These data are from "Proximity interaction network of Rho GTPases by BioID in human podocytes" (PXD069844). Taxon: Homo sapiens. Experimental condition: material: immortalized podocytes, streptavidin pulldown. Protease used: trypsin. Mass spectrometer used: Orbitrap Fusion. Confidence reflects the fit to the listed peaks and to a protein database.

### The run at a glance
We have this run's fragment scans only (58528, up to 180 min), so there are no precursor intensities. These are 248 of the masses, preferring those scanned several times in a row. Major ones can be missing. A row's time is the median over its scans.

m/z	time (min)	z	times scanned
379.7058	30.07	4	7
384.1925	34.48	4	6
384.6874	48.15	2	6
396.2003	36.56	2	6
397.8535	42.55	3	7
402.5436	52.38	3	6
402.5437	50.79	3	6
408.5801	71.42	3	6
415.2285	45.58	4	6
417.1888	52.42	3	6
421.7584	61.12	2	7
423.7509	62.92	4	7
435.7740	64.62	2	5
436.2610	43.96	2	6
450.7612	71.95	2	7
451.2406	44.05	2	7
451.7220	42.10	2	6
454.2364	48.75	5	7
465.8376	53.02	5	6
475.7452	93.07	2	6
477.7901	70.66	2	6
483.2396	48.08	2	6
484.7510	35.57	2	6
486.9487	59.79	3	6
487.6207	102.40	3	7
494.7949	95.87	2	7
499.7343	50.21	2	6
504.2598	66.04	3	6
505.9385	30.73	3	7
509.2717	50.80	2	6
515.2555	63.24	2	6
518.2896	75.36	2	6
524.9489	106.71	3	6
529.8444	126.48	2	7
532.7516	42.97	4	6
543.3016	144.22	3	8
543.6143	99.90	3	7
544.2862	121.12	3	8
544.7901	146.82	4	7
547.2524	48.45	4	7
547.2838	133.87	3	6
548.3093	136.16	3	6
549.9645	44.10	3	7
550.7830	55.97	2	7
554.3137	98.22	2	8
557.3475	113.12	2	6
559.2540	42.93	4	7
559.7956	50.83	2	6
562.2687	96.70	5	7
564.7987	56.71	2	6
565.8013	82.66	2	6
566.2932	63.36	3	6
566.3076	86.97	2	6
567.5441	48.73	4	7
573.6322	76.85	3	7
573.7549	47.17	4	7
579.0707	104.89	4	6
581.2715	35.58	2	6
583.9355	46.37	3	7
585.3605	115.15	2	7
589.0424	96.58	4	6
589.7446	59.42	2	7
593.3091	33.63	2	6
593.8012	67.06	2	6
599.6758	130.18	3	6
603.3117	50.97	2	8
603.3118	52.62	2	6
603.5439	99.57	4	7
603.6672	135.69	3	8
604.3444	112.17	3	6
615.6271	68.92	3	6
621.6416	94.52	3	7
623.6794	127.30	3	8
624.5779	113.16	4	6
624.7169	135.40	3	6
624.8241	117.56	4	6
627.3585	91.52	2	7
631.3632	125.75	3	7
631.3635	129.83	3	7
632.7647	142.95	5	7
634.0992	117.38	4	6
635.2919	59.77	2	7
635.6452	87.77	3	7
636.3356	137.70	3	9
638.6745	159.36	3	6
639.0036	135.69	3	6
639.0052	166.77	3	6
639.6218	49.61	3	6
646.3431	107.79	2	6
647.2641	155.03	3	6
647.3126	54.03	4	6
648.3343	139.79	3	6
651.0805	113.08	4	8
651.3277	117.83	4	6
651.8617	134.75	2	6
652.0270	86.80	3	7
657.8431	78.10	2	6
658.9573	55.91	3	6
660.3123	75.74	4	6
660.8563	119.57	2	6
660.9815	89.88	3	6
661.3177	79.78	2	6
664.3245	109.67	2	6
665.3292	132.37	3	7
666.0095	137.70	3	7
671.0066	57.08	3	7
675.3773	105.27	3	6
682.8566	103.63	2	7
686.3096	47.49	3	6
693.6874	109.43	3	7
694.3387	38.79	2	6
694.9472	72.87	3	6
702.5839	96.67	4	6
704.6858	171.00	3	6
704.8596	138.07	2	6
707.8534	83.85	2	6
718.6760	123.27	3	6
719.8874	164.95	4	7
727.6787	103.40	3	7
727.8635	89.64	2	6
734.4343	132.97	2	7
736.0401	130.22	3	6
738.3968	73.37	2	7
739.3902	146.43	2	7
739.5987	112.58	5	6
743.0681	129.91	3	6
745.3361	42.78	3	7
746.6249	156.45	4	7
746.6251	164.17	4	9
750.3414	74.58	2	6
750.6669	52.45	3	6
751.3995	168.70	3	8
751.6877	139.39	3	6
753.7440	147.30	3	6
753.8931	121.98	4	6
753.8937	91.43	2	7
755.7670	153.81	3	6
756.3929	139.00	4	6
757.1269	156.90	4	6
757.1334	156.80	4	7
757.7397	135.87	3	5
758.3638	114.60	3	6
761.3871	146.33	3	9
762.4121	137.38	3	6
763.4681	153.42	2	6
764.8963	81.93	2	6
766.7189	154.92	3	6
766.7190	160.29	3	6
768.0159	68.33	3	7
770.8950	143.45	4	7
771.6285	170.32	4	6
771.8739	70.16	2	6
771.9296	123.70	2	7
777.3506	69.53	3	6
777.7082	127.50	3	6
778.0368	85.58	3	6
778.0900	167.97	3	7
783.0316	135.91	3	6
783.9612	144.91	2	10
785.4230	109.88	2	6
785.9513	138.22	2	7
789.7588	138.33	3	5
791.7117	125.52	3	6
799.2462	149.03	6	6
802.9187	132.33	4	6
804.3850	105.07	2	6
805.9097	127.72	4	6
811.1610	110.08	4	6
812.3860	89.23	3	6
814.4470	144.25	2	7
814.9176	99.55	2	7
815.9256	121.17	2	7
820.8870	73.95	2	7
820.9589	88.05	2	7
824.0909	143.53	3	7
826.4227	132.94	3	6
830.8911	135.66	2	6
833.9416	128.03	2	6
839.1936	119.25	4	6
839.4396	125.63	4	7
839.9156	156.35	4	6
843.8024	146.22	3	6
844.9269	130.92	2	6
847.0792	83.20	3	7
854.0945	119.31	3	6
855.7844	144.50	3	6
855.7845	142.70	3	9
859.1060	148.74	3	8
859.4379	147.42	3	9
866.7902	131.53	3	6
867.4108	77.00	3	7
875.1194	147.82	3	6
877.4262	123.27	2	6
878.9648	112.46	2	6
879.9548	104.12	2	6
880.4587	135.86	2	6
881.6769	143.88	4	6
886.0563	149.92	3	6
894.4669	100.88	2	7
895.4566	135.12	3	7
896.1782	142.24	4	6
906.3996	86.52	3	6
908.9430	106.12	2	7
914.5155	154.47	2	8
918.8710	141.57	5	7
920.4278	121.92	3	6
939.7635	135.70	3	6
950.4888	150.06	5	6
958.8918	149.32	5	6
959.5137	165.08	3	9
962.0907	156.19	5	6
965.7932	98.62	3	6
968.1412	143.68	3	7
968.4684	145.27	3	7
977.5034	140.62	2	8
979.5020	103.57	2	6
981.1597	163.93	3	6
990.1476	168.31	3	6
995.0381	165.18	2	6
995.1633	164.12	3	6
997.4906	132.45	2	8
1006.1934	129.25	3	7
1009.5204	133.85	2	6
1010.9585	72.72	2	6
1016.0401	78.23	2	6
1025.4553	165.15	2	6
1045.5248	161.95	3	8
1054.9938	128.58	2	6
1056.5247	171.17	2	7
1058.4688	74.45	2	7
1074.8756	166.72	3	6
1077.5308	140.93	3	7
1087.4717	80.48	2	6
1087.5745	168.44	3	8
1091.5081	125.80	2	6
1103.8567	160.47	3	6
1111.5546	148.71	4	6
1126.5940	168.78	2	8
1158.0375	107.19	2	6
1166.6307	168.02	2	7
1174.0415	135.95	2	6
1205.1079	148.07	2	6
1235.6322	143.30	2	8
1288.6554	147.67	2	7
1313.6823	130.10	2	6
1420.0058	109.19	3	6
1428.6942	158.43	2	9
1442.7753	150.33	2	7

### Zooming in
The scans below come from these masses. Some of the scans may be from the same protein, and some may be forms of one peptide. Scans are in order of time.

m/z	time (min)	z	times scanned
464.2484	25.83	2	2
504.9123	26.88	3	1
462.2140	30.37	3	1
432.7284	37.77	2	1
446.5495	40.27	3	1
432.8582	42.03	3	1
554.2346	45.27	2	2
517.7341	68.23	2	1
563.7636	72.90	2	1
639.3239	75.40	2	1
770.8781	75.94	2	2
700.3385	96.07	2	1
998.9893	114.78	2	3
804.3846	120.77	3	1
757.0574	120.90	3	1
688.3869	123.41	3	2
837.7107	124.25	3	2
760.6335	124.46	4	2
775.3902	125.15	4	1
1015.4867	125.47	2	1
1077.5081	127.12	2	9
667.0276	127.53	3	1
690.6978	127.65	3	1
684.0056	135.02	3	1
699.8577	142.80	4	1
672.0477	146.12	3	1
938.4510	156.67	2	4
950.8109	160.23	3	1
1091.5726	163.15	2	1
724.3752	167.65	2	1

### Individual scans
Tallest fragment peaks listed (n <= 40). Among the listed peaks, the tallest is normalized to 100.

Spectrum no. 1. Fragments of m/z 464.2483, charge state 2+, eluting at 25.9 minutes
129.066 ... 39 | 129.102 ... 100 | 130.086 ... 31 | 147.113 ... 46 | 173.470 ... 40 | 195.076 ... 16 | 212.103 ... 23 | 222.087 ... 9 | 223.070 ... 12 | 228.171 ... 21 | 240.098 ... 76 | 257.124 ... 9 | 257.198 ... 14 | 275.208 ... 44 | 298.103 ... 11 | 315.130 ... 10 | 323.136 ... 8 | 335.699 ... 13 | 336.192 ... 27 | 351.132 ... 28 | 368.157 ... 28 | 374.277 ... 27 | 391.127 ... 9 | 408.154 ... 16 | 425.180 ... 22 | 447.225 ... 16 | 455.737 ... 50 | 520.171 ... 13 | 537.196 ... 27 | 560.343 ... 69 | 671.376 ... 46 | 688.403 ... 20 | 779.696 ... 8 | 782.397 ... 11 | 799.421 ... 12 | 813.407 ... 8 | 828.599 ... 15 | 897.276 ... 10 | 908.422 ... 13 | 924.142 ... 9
Putative IDs: {"QQE[Dehydrated]GGIVSK": 0.90}
Peak identities: y(1) 147.11 | y(6) 560.34 | y(7) 671.38 | y(7)^2+ 336.19 | y(8) 799.42 | b(2) 257.12 | b(3) 368.16 | b(4) 425.18 | y(1)-H2O 129.10 | y(1)-NH3 130.09 | y(8)-NH3 782.40 | b(2)-NH3 240.10 | b(3)-NH3 351.13 | b(4)-NH3 408.15 | parent-NH3^2+ 455.74

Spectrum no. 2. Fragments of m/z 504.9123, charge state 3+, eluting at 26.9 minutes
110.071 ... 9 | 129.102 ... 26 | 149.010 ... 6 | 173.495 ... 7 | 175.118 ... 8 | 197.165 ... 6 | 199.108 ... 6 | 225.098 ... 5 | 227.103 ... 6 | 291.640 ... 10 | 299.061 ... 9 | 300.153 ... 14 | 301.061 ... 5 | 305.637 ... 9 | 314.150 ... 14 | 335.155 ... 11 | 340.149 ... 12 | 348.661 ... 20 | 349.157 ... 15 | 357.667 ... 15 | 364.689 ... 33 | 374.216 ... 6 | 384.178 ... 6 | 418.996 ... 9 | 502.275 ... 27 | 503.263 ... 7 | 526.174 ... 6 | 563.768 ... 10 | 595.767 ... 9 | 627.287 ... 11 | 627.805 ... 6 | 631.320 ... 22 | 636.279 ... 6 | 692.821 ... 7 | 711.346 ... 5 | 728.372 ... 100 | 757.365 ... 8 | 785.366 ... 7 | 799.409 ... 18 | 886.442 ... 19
Putative IDs: {"KIC[Carboxymethyl]SHSAPEQQAR": 0.99}
Peak identities: y(1) 175.12 | y(3) 374.22 | y(4) 502.28 | y(5) 631.32 | y(6) 728.37 | y(6)^2+ 364.69 | y(7) 799.41 | y(8) 886.44 | y(11)^2+ 636.28 | y(12)^2+ 692.82 | b(5)^2+ 314.15 | b(6)^2+ 357.67 | b(7) 785.37 | y(6)-NH3 711.35 | b(5)-NH3^2+ 305.64 | b(6)-H2O^2+ 348.66 | b(6)-NH3^2+ 349.16 | b(7)-H2O^2+ 384.18 | a(7) 757.37 | int. PE-CO 199.11 | int. SH 225.10 | int. PE 227.10 | imm H 110.07

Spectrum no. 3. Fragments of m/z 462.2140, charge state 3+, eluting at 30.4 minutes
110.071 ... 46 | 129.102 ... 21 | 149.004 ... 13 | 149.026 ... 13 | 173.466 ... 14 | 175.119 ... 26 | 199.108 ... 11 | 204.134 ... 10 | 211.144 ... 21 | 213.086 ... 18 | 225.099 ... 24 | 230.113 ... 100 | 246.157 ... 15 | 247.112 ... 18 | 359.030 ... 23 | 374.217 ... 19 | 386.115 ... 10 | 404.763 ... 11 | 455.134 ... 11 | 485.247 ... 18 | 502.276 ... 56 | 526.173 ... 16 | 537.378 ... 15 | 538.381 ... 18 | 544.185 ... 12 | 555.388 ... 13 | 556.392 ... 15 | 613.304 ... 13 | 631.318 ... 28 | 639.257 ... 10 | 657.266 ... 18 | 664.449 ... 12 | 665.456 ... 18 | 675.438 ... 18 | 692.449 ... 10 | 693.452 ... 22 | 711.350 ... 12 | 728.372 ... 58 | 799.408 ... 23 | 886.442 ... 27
Compared with scan 2, the neutral mass is about 128.09 Da lighter. Shared peaks include that scan's y(1), y(3), y(4), y(5), y(6), y(7) and y(8). Moved by the same mass: that scan's b(7) to 657.27 (b(6) here).
Putative IDs: {"IC[Carboxymethyl]SHSAPEQQAR": 0.99}
Peak identities: y(1) 175.12 | y(2) 246.16 | y(3) 374.22 | y(4) 502.28 | y(5) 631.32 | y(6) 728.37 | y(7) 799.41 | y(8) 886.44 | b(6) 657.27 | y(4)-NH3 485.25 | y(5)-H2O 613.30 | y(6)-NH3 711.35 | b(6)-H2O 639.26 | a(2) 247.11 | int. SH 225.10 | int. C[Carboxymethyl]SH 386.12 | imm H 110.07

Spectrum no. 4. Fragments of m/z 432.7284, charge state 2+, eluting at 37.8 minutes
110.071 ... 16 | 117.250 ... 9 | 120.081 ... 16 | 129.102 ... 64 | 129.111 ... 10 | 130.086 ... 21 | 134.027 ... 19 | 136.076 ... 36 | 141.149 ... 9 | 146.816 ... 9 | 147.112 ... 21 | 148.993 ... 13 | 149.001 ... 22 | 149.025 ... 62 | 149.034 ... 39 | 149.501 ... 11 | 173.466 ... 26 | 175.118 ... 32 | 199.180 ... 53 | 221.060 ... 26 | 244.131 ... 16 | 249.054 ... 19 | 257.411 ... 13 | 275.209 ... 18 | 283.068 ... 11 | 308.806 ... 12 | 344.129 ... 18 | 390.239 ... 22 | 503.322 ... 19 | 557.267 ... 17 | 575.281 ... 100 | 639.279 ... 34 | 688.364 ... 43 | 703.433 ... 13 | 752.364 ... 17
Putative IDs: {"C[Carboxymethyl]SLIDKK": 0.99}
Peak identities: y(1) 147.11 | y(2) 275.21 | y(3) 390.24 | y(4) 503.32 | y(6) 703.43 | b(2) 249.05 | y(1)-H2O 129.10 | y(1)-NH3 130.09 | b(3)-H2O 344.13 | a(1) 134.03 | a(2) 221.06

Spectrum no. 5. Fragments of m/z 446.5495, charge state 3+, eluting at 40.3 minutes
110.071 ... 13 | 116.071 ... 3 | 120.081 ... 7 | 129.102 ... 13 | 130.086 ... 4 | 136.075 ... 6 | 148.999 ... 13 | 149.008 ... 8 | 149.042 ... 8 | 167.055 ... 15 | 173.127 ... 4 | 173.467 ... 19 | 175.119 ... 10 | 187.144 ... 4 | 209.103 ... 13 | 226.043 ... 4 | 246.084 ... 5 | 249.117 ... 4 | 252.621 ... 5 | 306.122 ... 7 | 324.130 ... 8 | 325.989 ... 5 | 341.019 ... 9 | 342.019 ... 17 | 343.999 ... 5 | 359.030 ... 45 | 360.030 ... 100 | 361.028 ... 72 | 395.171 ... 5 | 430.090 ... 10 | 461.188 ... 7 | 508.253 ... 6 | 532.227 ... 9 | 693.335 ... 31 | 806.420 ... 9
Putative IDs: {"AHADHIGQGFER": 0.99}
Peak identities: y(1) 175.12 | y(4) 508.25 | y(6) 693.34 | y(7) 806.42 | b(2) 209.10 | b(4) 395.17 | b(5) 532.23 | int. HAD 324.13 | int. HADH 461.19 | imm H 110.07 | imm F 120.08

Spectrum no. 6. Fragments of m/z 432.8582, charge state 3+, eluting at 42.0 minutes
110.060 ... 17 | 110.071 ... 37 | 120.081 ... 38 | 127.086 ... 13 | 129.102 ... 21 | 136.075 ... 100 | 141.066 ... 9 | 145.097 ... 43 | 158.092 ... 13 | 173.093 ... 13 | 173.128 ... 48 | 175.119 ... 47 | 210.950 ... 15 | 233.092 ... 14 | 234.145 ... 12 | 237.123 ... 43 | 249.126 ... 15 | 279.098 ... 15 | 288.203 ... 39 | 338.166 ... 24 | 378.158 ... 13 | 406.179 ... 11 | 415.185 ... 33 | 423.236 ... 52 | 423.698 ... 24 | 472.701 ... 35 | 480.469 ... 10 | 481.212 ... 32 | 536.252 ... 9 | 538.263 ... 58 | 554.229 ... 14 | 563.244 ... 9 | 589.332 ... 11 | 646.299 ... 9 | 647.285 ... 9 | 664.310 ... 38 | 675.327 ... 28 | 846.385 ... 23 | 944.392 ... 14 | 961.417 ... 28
Putative IDs: {"ATYDGNHDTFR": 0.99}
Peak identities: y(1) 175.12 | y(3) 423.24 | y(4) 538.26 | y(5) 675.33 | y(5)^2+ 338.17 | y(7) 846.39 | y(7)^2+ 423.70 | y(8) 961.42 | y(8)^2+ 481.21 | b(2) 173.09 | y(1)-NH3 158.09 | y(7)-NH3^2+ 415.19 | y(8)-NH3 944.39 | y(8)-NH3^2+ 472.70 | y(9)-NH3^2+ 554.23 | a(2) 145.10 | int. TF 249.13 | int. YD 279.10 | imm H 110.07 | imm F 120.08 | imm Y 136.08

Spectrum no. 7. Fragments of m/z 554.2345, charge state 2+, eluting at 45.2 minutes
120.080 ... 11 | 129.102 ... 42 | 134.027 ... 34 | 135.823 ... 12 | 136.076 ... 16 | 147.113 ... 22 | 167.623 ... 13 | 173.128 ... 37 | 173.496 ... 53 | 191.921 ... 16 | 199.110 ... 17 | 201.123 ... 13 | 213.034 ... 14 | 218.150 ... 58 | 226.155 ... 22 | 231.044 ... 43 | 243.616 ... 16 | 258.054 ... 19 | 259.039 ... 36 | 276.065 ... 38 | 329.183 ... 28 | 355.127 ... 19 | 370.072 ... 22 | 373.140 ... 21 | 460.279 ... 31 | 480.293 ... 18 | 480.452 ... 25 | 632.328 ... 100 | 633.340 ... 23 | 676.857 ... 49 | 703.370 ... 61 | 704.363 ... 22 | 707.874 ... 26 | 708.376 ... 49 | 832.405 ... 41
Putative IDs: {"C[Carboxymethyl]NEAGDIEAK": 0.99}
Peak identities: y(1) 147.11 | y(2) 218.15 | y(4) 460.28 | y(6) 632.33 | y(7) 703.37 | y(8) 832.41 | b(2) 276.07 | y(1)-H2O 129.10 | y(2)-NH3 201.12 | y(3)-H2O 329.18 | b(2)-H2O 258.05 | b(2)-NH3 259.04 | a(1) 134.03

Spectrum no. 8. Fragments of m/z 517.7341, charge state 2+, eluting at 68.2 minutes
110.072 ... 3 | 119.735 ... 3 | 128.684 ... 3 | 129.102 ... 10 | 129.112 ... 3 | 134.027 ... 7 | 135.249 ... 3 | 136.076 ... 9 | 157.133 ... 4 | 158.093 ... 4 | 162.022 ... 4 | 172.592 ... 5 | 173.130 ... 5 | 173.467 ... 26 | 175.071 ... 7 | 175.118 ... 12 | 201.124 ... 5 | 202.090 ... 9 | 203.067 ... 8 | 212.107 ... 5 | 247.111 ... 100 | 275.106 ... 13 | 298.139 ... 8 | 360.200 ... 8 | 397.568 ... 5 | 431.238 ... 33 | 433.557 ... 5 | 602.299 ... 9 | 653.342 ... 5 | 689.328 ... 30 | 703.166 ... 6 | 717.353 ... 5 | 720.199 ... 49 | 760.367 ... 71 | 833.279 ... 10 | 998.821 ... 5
Putative IDs: {"C[Carboxymethyl]IASTYYR": 0.98}
Peak identities: y(1) 175.12 | y(4) 602.30 | y(5) 689.33 | y(6) 760.37 | b(2) 275.11 | y(1)-NH3 158.09 | a(1) 134.03 | a(2) 247.11 | imm Y 136.08

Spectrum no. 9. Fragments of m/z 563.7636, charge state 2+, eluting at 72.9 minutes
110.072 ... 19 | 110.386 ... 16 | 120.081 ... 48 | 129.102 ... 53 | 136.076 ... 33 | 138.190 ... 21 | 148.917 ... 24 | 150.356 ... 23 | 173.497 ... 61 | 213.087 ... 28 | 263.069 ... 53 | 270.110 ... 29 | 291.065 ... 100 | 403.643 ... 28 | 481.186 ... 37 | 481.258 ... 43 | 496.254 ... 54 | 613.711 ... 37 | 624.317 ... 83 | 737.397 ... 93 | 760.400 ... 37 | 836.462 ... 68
Putative IDs: {"C[Carboxymethyl]EVLQYSAR": 0.99}
Peak identities: y(4) 496.25 | y(5) 624.32 | y(6) 737.40 | y(7) 836.46 | b(2) 291.07 | a(2) 263.07 | imm Y 136.08

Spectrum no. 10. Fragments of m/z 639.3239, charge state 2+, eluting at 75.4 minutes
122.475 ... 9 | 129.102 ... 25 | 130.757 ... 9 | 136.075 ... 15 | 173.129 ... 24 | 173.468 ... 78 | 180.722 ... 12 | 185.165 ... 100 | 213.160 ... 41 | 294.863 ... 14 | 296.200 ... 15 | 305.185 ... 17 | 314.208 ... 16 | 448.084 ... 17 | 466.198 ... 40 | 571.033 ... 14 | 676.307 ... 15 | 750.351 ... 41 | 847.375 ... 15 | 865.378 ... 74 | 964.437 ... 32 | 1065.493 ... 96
Putative IDs: {"VITVDGNIC[Carboxymethyl]TGK": 0.99}
Peak identities: y(3) 305.19 | y(4) 466.20 | y(7) 750.35 | y(8) 865.38 | y(9) 964.44 | y(10) 1065.49 | b(2) 213.16 | b(3) 314.21 | y(1)-H2O 129.10 | y(6)-NH3 676.31 | y(8)-H2O 847.38 | b(3)-H2O 296.20 | a(2) 185.17

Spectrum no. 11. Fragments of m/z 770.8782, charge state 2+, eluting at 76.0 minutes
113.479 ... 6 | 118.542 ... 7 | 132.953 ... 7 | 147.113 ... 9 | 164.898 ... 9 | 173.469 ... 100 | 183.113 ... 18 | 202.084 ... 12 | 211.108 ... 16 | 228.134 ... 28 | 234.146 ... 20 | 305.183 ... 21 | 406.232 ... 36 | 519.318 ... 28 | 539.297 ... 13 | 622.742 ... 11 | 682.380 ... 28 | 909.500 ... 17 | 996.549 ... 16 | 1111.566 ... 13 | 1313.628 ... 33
Putative IDs: {"INSDDSNLYLTASK": 0.99}
Peak identities: y(1) 147.11 | y(2) 234.15 | y(3) 305.18 | y(4) 406.23 | y(5) 519.32 | y(6) 682.38 | y(8) 909.50 | y(9) 996.55 | y(10) 1111.57 | y(12) 1313.63 | b(2) 228.13 | b(2)-NH3 211.11 | int. NS 202.08

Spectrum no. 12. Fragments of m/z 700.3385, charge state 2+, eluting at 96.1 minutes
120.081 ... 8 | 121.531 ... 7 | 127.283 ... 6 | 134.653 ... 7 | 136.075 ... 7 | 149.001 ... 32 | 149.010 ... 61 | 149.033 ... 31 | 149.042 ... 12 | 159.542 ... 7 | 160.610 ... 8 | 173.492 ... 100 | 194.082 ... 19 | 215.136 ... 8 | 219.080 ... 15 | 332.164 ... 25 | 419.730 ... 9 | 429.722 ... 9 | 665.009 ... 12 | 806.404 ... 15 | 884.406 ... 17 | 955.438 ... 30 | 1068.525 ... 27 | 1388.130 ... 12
Putative IDs: {"M[Oxidation]ALLASNSC[Carboxymethyl]FIR": 0.90}
Peak identities: y(7) 884.41 | y(8) 955.44 | y(9) 1068.53 | b(2) 219.08 | b(3) 332.16 | imm F 120.08

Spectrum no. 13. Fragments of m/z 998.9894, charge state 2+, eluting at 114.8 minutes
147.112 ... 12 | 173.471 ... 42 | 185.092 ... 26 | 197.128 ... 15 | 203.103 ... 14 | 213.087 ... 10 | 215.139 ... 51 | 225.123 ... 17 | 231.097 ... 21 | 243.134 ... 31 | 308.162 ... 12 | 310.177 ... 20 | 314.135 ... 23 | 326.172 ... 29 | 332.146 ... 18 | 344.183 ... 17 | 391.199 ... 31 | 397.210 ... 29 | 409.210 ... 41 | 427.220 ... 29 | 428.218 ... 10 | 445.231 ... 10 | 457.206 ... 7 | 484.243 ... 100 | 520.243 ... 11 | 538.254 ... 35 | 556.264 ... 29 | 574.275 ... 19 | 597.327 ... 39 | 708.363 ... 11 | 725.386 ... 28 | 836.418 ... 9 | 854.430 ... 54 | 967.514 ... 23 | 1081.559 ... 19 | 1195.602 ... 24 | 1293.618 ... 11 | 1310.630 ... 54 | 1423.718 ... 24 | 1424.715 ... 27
Putative IDs: {"ELTTEIDNNIEQISSYK": 0.99}
Peak identities: y(1) 147.11 | y(2) 310.18 | y(3) 397.21 | y(4) 484.24 | y(5) 597.33 | y(6) 725.39 | y(7) 854.43 | y(8) 967.51 | y(9) 1081.56 | y(10) 1195.60 | y(11) 1310.63 | y(12) 1423.72 | b(2) 243.13 | b(3) 344.18 | b(4) 445.23 | b(5) 574.28 | y(6)-NH3 708.36 | y(7)-H2O 836.42 | b(2)-H2O 225.12 | b(3)-H2O 326.17 | b(4)-H2O 427.22 | b(5)-H2O 556.26 | a(2) 215.14 | int. TT-H2O 185.09 | int. TT 203.10 | int. TE-H2O 213.09 | int. TE 231.10 | int. TTE-H2O 314.14 | int. TTE 332.15 | int. IDNN 457.21 | y(12) isotope 1424.72

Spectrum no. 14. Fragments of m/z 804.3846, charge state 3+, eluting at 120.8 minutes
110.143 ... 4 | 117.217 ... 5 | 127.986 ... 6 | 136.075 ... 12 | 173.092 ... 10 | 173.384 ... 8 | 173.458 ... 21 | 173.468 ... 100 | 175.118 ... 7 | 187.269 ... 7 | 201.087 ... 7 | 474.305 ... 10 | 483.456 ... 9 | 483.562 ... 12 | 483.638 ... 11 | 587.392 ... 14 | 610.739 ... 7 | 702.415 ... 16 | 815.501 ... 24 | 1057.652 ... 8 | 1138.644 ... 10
Putative IDs: {"AETEC[Carboxymethyl]QNTEYQQLLDIK[Carboxymethyl]IR": 0.40}
Peak identities: y(1) 175.12 | y(3) 474.31 | y(4) 587.39 | y(5) 702.42 | y(6) 815.50 | b(2) 201.09 | a(2) 173.09 | imm Y 136.08

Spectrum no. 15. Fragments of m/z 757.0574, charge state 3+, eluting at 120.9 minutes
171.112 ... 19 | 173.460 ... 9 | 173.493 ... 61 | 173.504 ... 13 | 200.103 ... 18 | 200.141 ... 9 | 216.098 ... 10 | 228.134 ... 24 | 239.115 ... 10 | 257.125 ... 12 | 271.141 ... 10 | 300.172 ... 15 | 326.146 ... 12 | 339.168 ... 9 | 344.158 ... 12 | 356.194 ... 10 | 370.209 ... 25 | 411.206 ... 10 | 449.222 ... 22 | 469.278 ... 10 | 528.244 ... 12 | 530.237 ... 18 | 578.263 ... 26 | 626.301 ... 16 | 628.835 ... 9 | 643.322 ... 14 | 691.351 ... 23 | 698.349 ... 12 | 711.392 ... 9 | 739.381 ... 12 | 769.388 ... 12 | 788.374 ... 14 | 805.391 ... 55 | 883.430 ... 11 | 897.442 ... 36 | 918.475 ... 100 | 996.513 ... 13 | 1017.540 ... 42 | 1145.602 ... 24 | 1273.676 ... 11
Putative IDs: {"VAAQVDGGAQVQQVLNIEC[Carboxymethyl]LR": 0.99}
Peak identities: y(3) 449.22 | y(4) 578.26 | y(5) 691.35 | y(6) 805.39 | y(7) 918.48 | y(8) 1017.54 | y(9) 1145.60 | b(2) 171.11 | b(4) 370.21 | b(5) 469.28 | b(8) 698.35 | b(9) 769.39 | b(10) 897.44 | b(11) 996.51 | int. AQ 200.10 | int. QV-CO 200.14 | int. QV 228.13 | int. QQ 257.13 | int. AAQ 271.14 | int. QVQ 356.19

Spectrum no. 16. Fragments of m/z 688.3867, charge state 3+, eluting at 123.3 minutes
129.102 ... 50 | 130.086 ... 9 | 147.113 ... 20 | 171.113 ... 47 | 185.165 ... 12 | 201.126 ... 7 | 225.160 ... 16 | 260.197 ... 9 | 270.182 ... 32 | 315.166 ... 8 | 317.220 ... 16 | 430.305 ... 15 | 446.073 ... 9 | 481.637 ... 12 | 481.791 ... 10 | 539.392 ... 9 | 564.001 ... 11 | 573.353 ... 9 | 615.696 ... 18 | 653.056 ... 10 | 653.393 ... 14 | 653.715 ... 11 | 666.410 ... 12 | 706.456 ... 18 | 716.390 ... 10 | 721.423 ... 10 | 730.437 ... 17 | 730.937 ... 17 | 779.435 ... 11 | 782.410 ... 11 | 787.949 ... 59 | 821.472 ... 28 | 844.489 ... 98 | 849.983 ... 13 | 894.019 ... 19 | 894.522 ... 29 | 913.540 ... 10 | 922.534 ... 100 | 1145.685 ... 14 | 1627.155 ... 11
Putative IDs: not identified

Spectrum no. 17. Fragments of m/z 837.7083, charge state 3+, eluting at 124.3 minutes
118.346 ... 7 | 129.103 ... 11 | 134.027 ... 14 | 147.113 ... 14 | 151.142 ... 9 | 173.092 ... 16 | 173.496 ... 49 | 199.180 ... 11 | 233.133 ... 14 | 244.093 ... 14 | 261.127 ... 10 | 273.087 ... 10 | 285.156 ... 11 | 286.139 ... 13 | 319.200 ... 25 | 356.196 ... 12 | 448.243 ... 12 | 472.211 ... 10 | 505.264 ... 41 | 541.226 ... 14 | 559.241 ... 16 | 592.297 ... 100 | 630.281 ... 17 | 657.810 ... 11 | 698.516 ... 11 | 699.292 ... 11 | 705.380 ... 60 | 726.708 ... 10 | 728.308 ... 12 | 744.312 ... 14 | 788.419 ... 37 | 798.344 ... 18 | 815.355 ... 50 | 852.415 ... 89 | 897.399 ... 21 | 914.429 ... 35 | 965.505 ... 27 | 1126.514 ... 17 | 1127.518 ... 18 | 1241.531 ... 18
Putative IDs: {"AEGSDVANAVLDGADC[Carboxymethyl]IM[Oxidation]LSGETAK": 0.99}
Peak identities: y(1) 147.11 | y(3) 319.20 | y(4) 448.24 | y(5) 505.26 | y(6) 592.30 | y(7) 705.38 | y(8) 852.42 | y(9) 965.51 | y(10) 1126.51 | y(11) 1241.53 | y(22)^2+ 1127.52 | b(6) 559.24 | b(7) 630.28 | b(8) 744.31 | b(9) 815.36 | b(10) 914.43 | y(1)-H2O 129.10 | y(8)-CH4SO 788.42 | b(6)-H2O 541.23 | b(10)-NH3 897.40 | a(2) 173.09 | int. IM[Oxidation]-CO 233.13 | int. DGA 244.09 | int. IM[Oxidation] 261.13 | int. VAN 285.16 | int. DVA 286.14 | int. VANA 356.20

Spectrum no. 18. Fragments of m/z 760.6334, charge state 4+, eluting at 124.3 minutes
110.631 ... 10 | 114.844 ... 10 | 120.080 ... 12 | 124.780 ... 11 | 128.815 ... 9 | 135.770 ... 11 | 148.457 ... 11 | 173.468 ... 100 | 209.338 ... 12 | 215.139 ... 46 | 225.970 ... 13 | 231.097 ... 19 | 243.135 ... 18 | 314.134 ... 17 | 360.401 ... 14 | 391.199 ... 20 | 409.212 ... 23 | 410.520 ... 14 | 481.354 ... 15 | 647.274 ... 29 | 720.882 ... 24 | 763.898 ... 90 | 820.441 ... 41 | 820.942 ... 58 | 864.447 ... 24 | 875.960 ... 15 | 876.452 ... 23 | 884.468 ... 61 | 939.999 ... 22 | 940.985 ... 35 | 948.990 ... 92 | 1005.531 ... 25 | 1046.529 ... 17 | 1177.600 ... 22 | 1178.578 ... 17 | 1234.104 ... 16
Putative IDs: {"ELTTEIDNNIEQISSYK[Carboxymethyl]SEITELRR": 0.30}
Peak identities: y(12)^2+ 763.90 | y(13)^2+ 820.44 | y(14)^2+ 884.47 | y(15)^2+ 948.99 | y(16)^2+ 1005.53 | b(2) 243.14 | b(21)^2+ 1234.10 | y(14)-NH3^2+ 875.96 | a(2) 215.14 | int. TE 231.10 | y(13)^2+ isotope 820.94

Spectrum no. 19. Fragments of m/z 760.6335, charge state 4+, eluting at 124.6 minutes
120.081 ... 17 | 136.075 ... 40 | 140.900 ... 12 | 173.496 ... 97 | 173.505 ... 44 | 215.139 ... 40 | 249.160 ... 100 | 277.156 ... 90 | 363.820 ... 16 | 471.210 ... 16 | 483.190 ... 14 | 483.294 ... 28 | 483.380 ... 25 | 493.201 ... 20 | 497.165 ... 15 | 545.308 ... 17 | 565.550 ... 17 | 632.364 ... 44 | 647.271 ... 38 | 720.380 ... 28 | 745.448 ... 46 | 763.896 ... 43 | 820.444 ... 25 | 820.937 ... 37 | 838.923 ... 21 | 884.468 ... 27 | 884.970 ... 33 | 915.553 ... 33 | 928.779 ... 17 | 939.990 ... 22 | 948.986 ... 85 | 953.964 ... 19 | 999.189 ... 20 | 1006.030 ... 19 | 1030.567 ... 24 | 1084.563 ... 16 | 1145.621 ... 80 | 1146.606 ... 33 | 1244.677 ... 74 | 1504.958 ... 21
Putative IDs: {"ELTTEIDNNIEQISSYK[Carboxymethyl]SEITELRR": 0.35}
Peak identities: y(11)^2+ 720.38 | y(12)^2+ 763.90 | y(13)^2+ 820.44 | y(14)^2+ 884.47 | y(15)^2+ 948.99 | y(15)-H2O^2+ 939.99 | a(2) 215.14 | imm Y 136.08 | y(14)^2+ isotope 884.97

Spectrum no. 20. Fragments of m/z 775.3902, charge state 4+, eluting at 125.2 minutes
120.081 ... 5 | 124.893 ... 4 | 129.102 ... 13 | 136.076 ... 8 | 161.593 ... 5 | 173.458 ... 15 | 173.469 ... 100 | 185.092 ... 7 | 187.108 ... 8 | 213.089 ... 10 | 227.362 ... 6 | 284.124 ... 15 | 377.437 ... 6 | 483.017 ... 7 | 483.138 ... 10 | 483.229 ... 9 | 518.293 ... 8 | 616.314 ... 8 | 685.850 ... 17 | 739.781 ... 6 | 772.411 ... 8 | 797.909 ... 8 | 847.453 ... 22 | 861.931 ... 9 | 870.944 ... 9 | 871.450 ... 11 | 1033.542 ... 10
Putative IDs: {"SKELTTEIDNNIEQISSYK[Carboxymethyl]SEITELR": 0.35}
Peak identities: y(4) 518.29 | y(7) 847.45 | y(8) 1033.54 | y(11)^2+ 685.85 | y(14)^2+ 870.94 | y(13)-NH3^2+ 797.91 | y(14)-H2O^2+ 861.93 | imm Y 136.08 | y(14)^2+ isotope 871.45

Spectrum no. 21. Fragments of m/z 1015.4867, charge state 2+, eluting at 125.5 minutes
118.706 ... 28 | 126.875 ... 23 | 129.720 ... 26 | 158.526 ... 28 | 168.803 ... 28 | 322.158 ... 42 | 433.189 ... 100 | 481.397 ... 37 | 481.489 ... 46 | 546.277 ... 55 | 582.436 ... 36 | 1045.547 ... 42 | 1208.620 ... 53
Putative IDs: {"WYTVNSAYGDTIIIPC[Carboxymethyl]R": 0.65}
Peak identities: y(3) 433.19 | y(4) 546.28 | y(9) 1045.55 | y(10) 1208.62 | a(2) 322.16

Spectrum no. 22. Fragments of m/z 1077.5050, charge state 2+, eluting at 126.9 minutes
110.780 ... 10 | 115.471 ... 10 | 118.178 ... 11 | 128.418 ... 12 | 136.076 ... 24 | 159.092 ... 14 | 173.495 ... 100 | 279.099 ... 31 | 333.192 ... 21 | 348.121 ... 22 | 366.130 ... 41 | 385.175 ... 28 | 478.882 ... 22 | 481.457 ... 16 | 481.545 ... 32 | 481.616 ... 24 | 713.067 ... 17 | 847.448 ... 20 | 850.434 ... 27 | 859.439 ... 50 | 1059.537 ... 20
Putative IDs: unknown

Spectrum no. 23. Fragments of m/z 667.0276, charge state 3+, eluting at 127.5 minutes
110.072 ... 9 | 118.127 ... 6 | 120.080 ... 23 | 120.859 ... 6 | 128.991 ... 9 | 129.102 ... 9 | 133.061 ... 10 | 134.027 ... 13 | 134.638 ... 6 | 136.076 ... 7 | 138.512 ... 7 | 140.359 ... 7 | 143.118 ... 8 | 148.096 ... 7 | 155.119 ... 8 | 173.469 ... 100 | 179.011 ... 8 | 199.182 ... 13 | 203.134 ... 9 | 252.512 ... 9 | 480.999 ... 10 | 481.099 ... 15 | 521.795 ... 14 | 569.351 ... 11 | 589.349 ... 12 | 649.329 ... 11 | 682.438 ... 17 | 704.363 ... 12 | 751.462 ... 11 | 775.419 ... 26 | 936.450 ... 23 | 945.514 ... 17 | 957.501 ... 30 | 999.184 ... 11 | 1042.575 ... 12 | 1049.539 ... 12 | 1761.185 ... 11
Putative IDs: {"RWLLLC[Carboxymethyl]NPGLADTIVEK": 0.90}
Peak identities: y(5) 589.35 | y(7) 775.42 | y(9) 945.51 | y(10) 1042.58 | y(10)^2+ 521.80 | b(4) 569.35 | b(5) 682.44 | b(7) 957.50 | y(1)-H2O 129.10

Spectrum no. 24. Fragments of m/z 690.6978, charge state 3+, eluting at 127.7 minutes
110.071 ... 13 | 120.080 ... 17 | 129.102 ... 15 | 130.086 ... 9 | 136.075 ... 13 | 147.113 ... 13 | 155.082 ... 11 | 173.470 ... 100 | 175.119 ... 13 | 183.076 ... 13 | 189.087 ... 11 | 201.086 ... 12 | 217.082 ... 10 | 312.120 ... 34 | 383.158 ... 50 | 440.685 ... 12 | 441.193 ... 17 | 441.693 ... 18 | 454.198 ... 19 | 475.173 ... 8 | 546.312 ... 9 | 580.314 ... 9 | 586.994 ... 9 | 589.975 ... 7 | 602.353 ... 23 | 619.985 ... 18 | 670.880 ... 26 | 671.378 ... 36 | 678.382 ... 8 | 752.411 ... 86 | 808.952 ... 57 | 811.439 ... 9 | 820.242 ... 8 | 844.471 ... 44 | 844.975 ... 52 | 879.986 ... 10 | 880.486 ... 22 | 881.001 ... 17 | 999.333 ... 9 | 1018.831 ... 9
Putative IDs: {"EAE[Dehydrated]AAIYHLQLFEELRR": 0.80, "E[Dehydrated]AEAAIYHLQLFEELRR": 0.10}
Peak identities under the best match: y(1) 175.12 | y(9)^2+ 602.35 | y(10)^2+ 670.88 | y(11)^2+ 752.41 | y(12)^2+ 808.95 | y(13)^2+ 844.47 | y(14)^2+ 879.99 | y(14)^3+ 586.99 | b(2) 201.09 | b(3) 312.12 | b(4) 383.16 | b(5) 454.20 | b(2)-H2O 183.08 | imm H 110.07 | imm F 120.08 | imm Y 136.08 | y(10)^2+ isotope 671.38 | y(13)^2+ isotope 844.98

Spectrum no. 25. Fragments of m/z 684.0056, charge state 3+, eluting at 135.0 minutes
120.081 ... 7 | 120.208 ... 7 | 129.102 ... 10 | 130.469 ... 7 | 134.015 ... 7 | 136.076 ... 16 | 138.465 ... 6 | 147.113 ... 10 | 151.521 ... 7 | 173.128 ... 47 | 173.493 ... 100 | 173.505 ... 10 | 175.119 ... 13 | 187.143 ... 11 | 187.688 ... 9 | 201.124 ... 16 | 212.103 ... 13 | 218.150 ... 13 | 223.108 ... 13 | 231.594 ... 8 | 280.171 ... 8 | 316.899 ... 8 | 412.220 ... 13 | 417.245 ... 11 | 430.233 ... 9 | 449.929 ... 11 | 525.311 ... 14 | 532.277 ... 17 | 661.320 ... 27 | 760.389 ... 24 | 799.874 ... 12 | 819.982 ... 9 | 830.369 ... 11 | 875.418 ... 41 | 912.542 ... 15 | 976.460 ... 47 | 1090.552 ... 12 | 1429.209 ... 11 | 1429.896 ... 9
Putative IDs: {"SIQTIC[Carboxymethyl]SGLLTDVEDQAAK": 0.99}
Peak identities: y(1) 147.11 | y(2) 218.15 | y(4) 417.25 | y(5) 532.28 | y(6) 661.32 | y(7) 760.39 | y(8) 875.42 | y(9) 976.46 | b(2) 201.12 | b(4) 430.23 | y(1)-H2O 129.10 | b(4)-H2O 412.22 | b(5)-H2O 525.31 | b(8)-H2O 830.37 | a(2) 173.13

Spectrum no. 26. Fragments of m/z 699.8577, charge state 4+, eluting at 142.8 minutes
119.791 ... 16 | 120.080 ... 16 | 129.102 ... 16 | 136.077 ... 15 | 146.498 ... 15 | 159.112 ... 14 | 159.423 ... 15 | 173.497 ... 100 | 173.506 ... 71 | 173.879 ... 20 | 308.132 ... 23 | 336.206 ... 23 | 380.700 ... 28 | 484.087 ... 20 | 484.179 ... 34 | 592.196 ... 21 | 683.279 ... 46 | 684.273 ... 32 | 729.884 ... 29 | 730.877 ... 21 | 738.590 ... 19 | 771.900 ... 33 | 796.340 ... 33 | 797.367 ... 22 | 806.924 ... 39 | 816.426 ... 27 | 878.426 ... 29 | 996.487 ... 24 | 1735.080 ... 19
Putative IDs: {"VVHLLNDQHM[Oxidation]GVVTAAVSLITC[Carboxymethyl]LC[Carboxymethyl]K": 0.60}
Peak identities: y(2) 308.13 | y(5) 683.28 | y(8) 996.49 | b(3) 336.21 | b(13)^2+ 729.88 | y(1)-H2O 129.10 | b(14)-NH3^2+ 771.90 | b(15)-H2O^2+ 806.92

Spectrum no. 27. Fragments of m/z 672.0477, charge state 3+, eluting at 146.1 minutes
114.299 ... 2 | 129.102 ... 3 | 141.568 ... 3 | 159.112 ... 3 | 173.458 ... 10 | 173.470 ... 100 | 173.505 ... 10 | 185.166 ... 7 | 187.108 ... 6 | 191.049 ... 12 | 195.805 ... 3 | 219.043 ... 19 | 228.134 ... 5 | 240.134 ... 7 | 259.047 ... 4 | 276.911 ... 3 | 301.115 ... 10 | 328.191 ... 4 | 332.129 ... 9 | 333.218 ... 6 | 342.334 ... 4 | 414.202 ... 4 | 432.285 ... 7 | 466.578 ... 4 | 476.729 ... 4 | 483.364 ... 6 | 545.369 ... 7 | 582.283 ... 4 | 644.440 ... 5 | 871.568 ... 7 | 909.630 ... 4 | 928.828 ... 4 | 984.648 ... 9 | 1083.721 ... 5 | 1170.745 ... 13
Putative IDs: {"GC[Carboxymethyl]IVDANLSVLNLVIVK[Carboxymethyl]K": 0.70}
Peak identities: y(2) 333.22 | y(3) 432.29 | y(4) 545.37 | y(5) 644.44 | y(7) 871.57 | y(8) 984.65 | y(9) 1083.72 | y(10) 1170.75 | b(2) 219.04 | b(3) 332.13 | y(1)-H2O 129.10 | a(2) 191.05 | int. DAN 301.12 | int. IVD 328.19 | int. DANL 414.20

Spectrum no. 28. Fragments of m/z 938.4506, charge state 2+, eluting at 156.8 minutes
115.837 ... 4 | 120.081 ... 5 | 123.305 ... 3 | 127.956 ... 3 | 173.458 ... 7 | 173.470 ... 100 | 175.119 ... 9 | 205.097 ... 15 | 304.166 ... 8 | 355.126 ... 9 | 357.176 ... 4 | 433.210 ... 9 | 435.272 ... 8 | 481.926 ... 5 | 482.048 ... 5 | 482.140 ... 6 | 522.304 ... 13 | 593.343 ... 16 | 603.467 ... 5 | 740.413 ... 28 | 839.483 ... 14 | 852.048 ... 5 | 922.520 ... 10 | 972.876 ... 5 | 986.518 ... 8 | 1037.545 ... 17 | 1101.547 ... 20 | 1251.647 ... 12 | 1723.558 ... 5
Putative IDs: {"FGVEQDVDM[Oxidation]VFASFIR": 0.99}
Peak identities: y(1) 175.12 | y(3) 435.27 | y(4) 522.30 | y(5) 593.34 | y(6) 740.41 | y(7) 839.48 | y(8) 986.52 | y(9) 1101.55 | b(2) 205.10 | b(3) 304.17 | b(4) 433.21 | y(8)-CH4SO 922.52 | y(9)-CH4SO 1037.55 | y(11)-CH4SO 1251.65 | int. VEQ 357.18 | imm F 120.08

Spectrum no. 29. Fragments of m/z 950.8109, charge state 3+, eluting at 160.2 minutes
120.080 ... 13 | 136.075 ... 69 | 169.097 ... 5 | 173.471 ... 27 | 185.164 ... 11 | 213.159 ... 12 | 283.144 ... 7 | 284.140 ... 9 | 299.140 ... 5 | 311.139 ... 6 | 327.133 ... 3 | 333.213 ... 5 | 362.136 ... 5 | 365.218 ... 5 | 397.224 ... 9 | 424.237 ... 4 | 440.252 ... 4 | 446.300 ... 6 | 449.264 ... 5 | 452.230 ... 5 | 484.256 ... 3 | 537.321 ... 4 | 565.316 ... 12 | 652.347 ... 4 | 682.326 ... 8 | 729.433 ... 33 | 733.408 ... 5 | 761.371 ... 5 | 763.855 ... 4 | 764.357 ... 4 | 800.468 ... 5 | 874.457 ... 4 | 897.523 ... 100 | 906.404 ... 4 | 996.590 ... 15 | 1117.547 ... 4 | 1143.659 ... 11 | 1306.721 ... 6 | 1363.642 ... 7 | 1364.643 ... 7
Putative IDs: {"IVSSASTDLQDYTYYFVPAPWLSVK": 0.99}
Peak identities: y(3) 333.21 | y(4) 446.30 | y(6) 729.43 | y(6)^2+ 365.22 | y(7) 800.47 | y(8) 897.52 | y(8)^2+ 449.26 | y(9) 996.59 | y(10) 1143.66 | y(11) 1306.72 | b(2) 213.16 | b(8) 761.37 | b(9) 874.46 | b(11) 1117.55 | b(5)-H2O 440.25 | b(13)-H2O 1363.64 | b(13)-NH3 1364.64 | a(2) 185.16 | int. PA 169.10 | int. YF-CO 283.14 | int. PW 284.14 | int. YY-CO 299.14 | int. YF 311.14 | int. YY 327.13 | int. PWL 397.22 | int. PAPW 452.23 | int. PWLS 484.26 | int. PAPWL 565.32 | int. PAPWLS 652.35 | imm F 120.08 | imm Y 136.08

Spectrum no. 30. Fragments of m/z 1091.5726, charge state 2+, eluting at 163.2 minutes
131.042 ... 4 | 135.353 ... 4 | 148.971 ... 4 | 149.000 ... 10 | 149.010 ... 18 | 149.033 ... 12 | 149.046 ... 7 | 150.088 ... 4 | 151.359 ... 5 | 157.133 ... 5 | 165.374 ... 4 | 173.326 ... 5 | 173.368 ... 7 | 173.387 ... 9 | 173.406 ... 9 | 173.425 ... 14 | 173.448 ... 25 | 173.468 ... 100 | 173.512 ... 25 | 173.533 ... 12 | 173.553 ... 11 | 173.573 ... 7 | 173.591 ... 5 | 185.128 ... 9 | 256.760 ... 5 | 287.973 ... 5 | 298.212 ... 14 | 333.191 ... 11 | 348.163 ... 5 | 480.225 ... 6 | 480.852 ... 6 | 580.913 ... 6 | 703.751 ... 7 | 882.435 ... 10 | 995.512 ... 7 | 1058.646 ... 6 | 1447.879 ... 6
Putative IDs: {"ALLINALDESFLGTLYDGTR": 0.90}
Peak identities: y(3) 333.19 | y(8) 882.44 | y(9) 995.51 | b(2) 185.13 | b(3) 298.21 | a(2) 157.13

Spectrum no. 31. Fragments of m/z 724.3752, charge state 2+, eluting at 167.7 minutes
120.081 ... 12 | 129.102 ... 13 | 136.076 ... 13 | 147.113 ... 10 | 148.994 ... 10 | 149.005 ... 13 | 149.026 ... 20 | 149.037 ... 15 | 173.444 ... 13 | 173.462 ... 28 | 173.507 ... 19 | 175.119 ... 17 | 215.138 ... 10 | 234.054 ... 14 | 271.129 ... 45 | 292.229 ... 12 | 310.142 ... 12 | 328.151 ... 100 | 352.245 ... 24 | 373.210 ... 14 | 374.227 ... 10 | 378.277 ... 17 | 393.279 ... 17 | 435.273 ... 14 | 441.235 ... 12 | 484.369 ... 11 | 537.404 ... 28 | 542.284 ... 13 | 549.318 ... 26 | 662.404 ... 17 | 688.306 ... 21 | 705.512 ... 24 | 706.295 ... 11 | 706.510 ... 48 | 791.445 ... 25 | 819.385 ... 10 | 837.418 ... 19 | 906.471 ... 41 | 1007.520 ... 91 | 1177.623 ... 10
Putative IDs: {"[Formyl]-LEGLTDEINFLR": 0.85}
Peak identities: y(1) 175.12 | y(3) 435.27 | y(4) 549.32 | y(5) 662.40 | y(6) 791.45 | y(7) 906.47 | y(8) 1007.52 | y(10) 1177.62 | b(2) 271.13 | b(3) 328.15 | b(4) 441.24 | b(5) 542.28 | b(3)-H2O 310.14 | int. LT 215.14 | imm F 120.08

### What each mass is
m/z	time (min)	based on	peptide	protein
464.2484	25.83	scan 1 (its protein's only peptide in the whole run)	QQE[Dehydrated]GGIVSK	HSPB8 (rests on one peptide)
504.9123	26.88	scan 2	KIC[Carboxymethyl]SHSAPEQQAR	SURF6
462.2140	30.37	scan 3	IC[Carboxymethyl]SHSAPEQQAR	SURF6
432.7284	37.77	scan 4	C[Carboxymethyl]SLIDKK	ALCAM
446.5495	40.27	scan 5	AHADHIGQGFER	RSBN1L
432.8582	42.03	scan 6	ATYDGNHDTFR	KDELR1 (or a close relative)
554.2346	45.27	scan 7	C[Carboxymethyl]NEAGDIEAK	FRG1
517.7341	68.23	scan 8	C[Carboxymethyl]IASTYYR	RAB34
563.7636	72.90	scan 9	C[Carboxymethyl]EVLQYSAR	NDUFA10
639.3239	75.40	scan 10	VITVDGNIC[Carboxymethyl]TGK	NDUFA10
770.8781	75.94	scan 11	INSDDSNLYLTASK	RAB34
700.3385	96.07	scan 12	M[Oxidation]ALLASNSC[Carboxymethyl]FIR	FRG1
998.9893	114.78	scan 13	ELTTEIDNNIEQISSYK	KRT10 (or a close relative), a contaminant
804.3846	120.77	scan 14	AETEC[Carboxymethyl]QNTEYQQLLDIK[Carboxymethyl]IR (only a guess)	KRT10 (or a close relative), a contaminant, if the peptide is right
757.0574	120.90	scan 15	VAAQVDGGAQVQQVLNIEC[Carboxymethyl]LR	AP2A1
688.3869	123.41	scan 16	unlabelled	-
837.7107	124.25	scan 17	AEGSDVANAVLDGADC[Carboxymethyl]IM[Oxidation]LSGETAK	PKM
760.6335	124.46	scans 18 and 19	ELTTEIDNNIEQISSYK[Carboxymethyl]SEITELRR (only a guess)	KRT10 (or a close relative), a contaminant, if the peptide is right
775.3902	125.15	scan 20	SKELTTEIDNNIEQISSYK[Carboxymethyl]SEITELR (only a guess)	KRT10 (or a close relative), a contaminant, if the peptide is right
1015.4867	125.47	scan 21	WYTVNSAYGDTIIIPC[Carboxymethyl]R (uncertain)	ALCAM, if the peptide is right
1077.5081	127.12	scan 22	unlabelled	-
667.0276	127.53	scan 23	RWLLLC[Carboxymethyl]NPGLADTIVEK	PYGB
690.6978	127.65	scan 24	EAE[Dehydrated]AAIYHLQLFEELRR (site uncertain)	PKM
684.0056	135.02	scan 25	SIQTIC[Carboxymethyl]SGLLTDVEDQAAK	RSBN1L
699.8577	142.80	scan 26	VVHLLNDQHM[Oxidation]GVVTAAVSLITC[Carboxymethyl]LC[Carboxymethyl]K (uncertain)	AP2A1, if the peptide is right
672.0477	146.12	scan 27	GC[Carboxymethyl]IVDANLSVLNLVIVK[Carboxymethyl]K (uncertain)	RPS6, if the peptide is right
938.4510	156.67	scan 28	FGVEQDVDM[Oxidation]VFASFIR	PKM
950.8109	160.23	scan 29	IVSSASTDLQDYTYYFVPAPWLSVK	AP2A1
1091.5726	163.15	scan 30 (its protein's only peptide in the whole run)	ALLINALDESFLGTLYDGTR	CCDC82 (rests on one peptide)
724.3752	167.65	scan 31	[Formyl]-LEGLTDEINFLR	KRT8 (or a close relative)

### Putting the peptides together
- Scans 2 and 3: 2 peptides of Surfeit locus protein 6 (SURF6, O75683). These scans cover residues 17-29 of its 361 residues.
- Scans 5 and 25: 2 peptides of Lysine-specific demethylase RSBN1L (RSBN1L, Q6PCB5). These scans cover residues 275-293 and 570-581 of its 846 residues.
- Scans 7 and 12: 2 peptides of Protein FRG1 (FRG1, Q14331). These scans cover residues 147-168 of its 258 residues.
- Scans 8 and 11: 2 peptides of Ras-related protein Rab-34 (RAB34, Q9BZG1). These scans cover residues 116-123 and 239-252 of its 259 residues.
- Scans 9 and 10: 2 peptides of NADH dehydrogenase [ubiquinone] 1 alpha subcomplex subunit 10, mitochondrial (NDUFA10, O95299). These scans cover residues 59-70 and 253-261 of its 355 residues.
- Scans 15 and 29: 2 peptides of AP-2 complex subunit alpha-1 (AP2A1, O95782). These scans cover residues 236-260 and 812-832 of its 977 residues. Scan 26 may belong here too.
- Scans 17, 24 and 28: 3 peptides of Pyruvate kinase PKM (PKM, P14618). These scans cover residues 231-246, 343-367 and 384-400 of its 531 residues.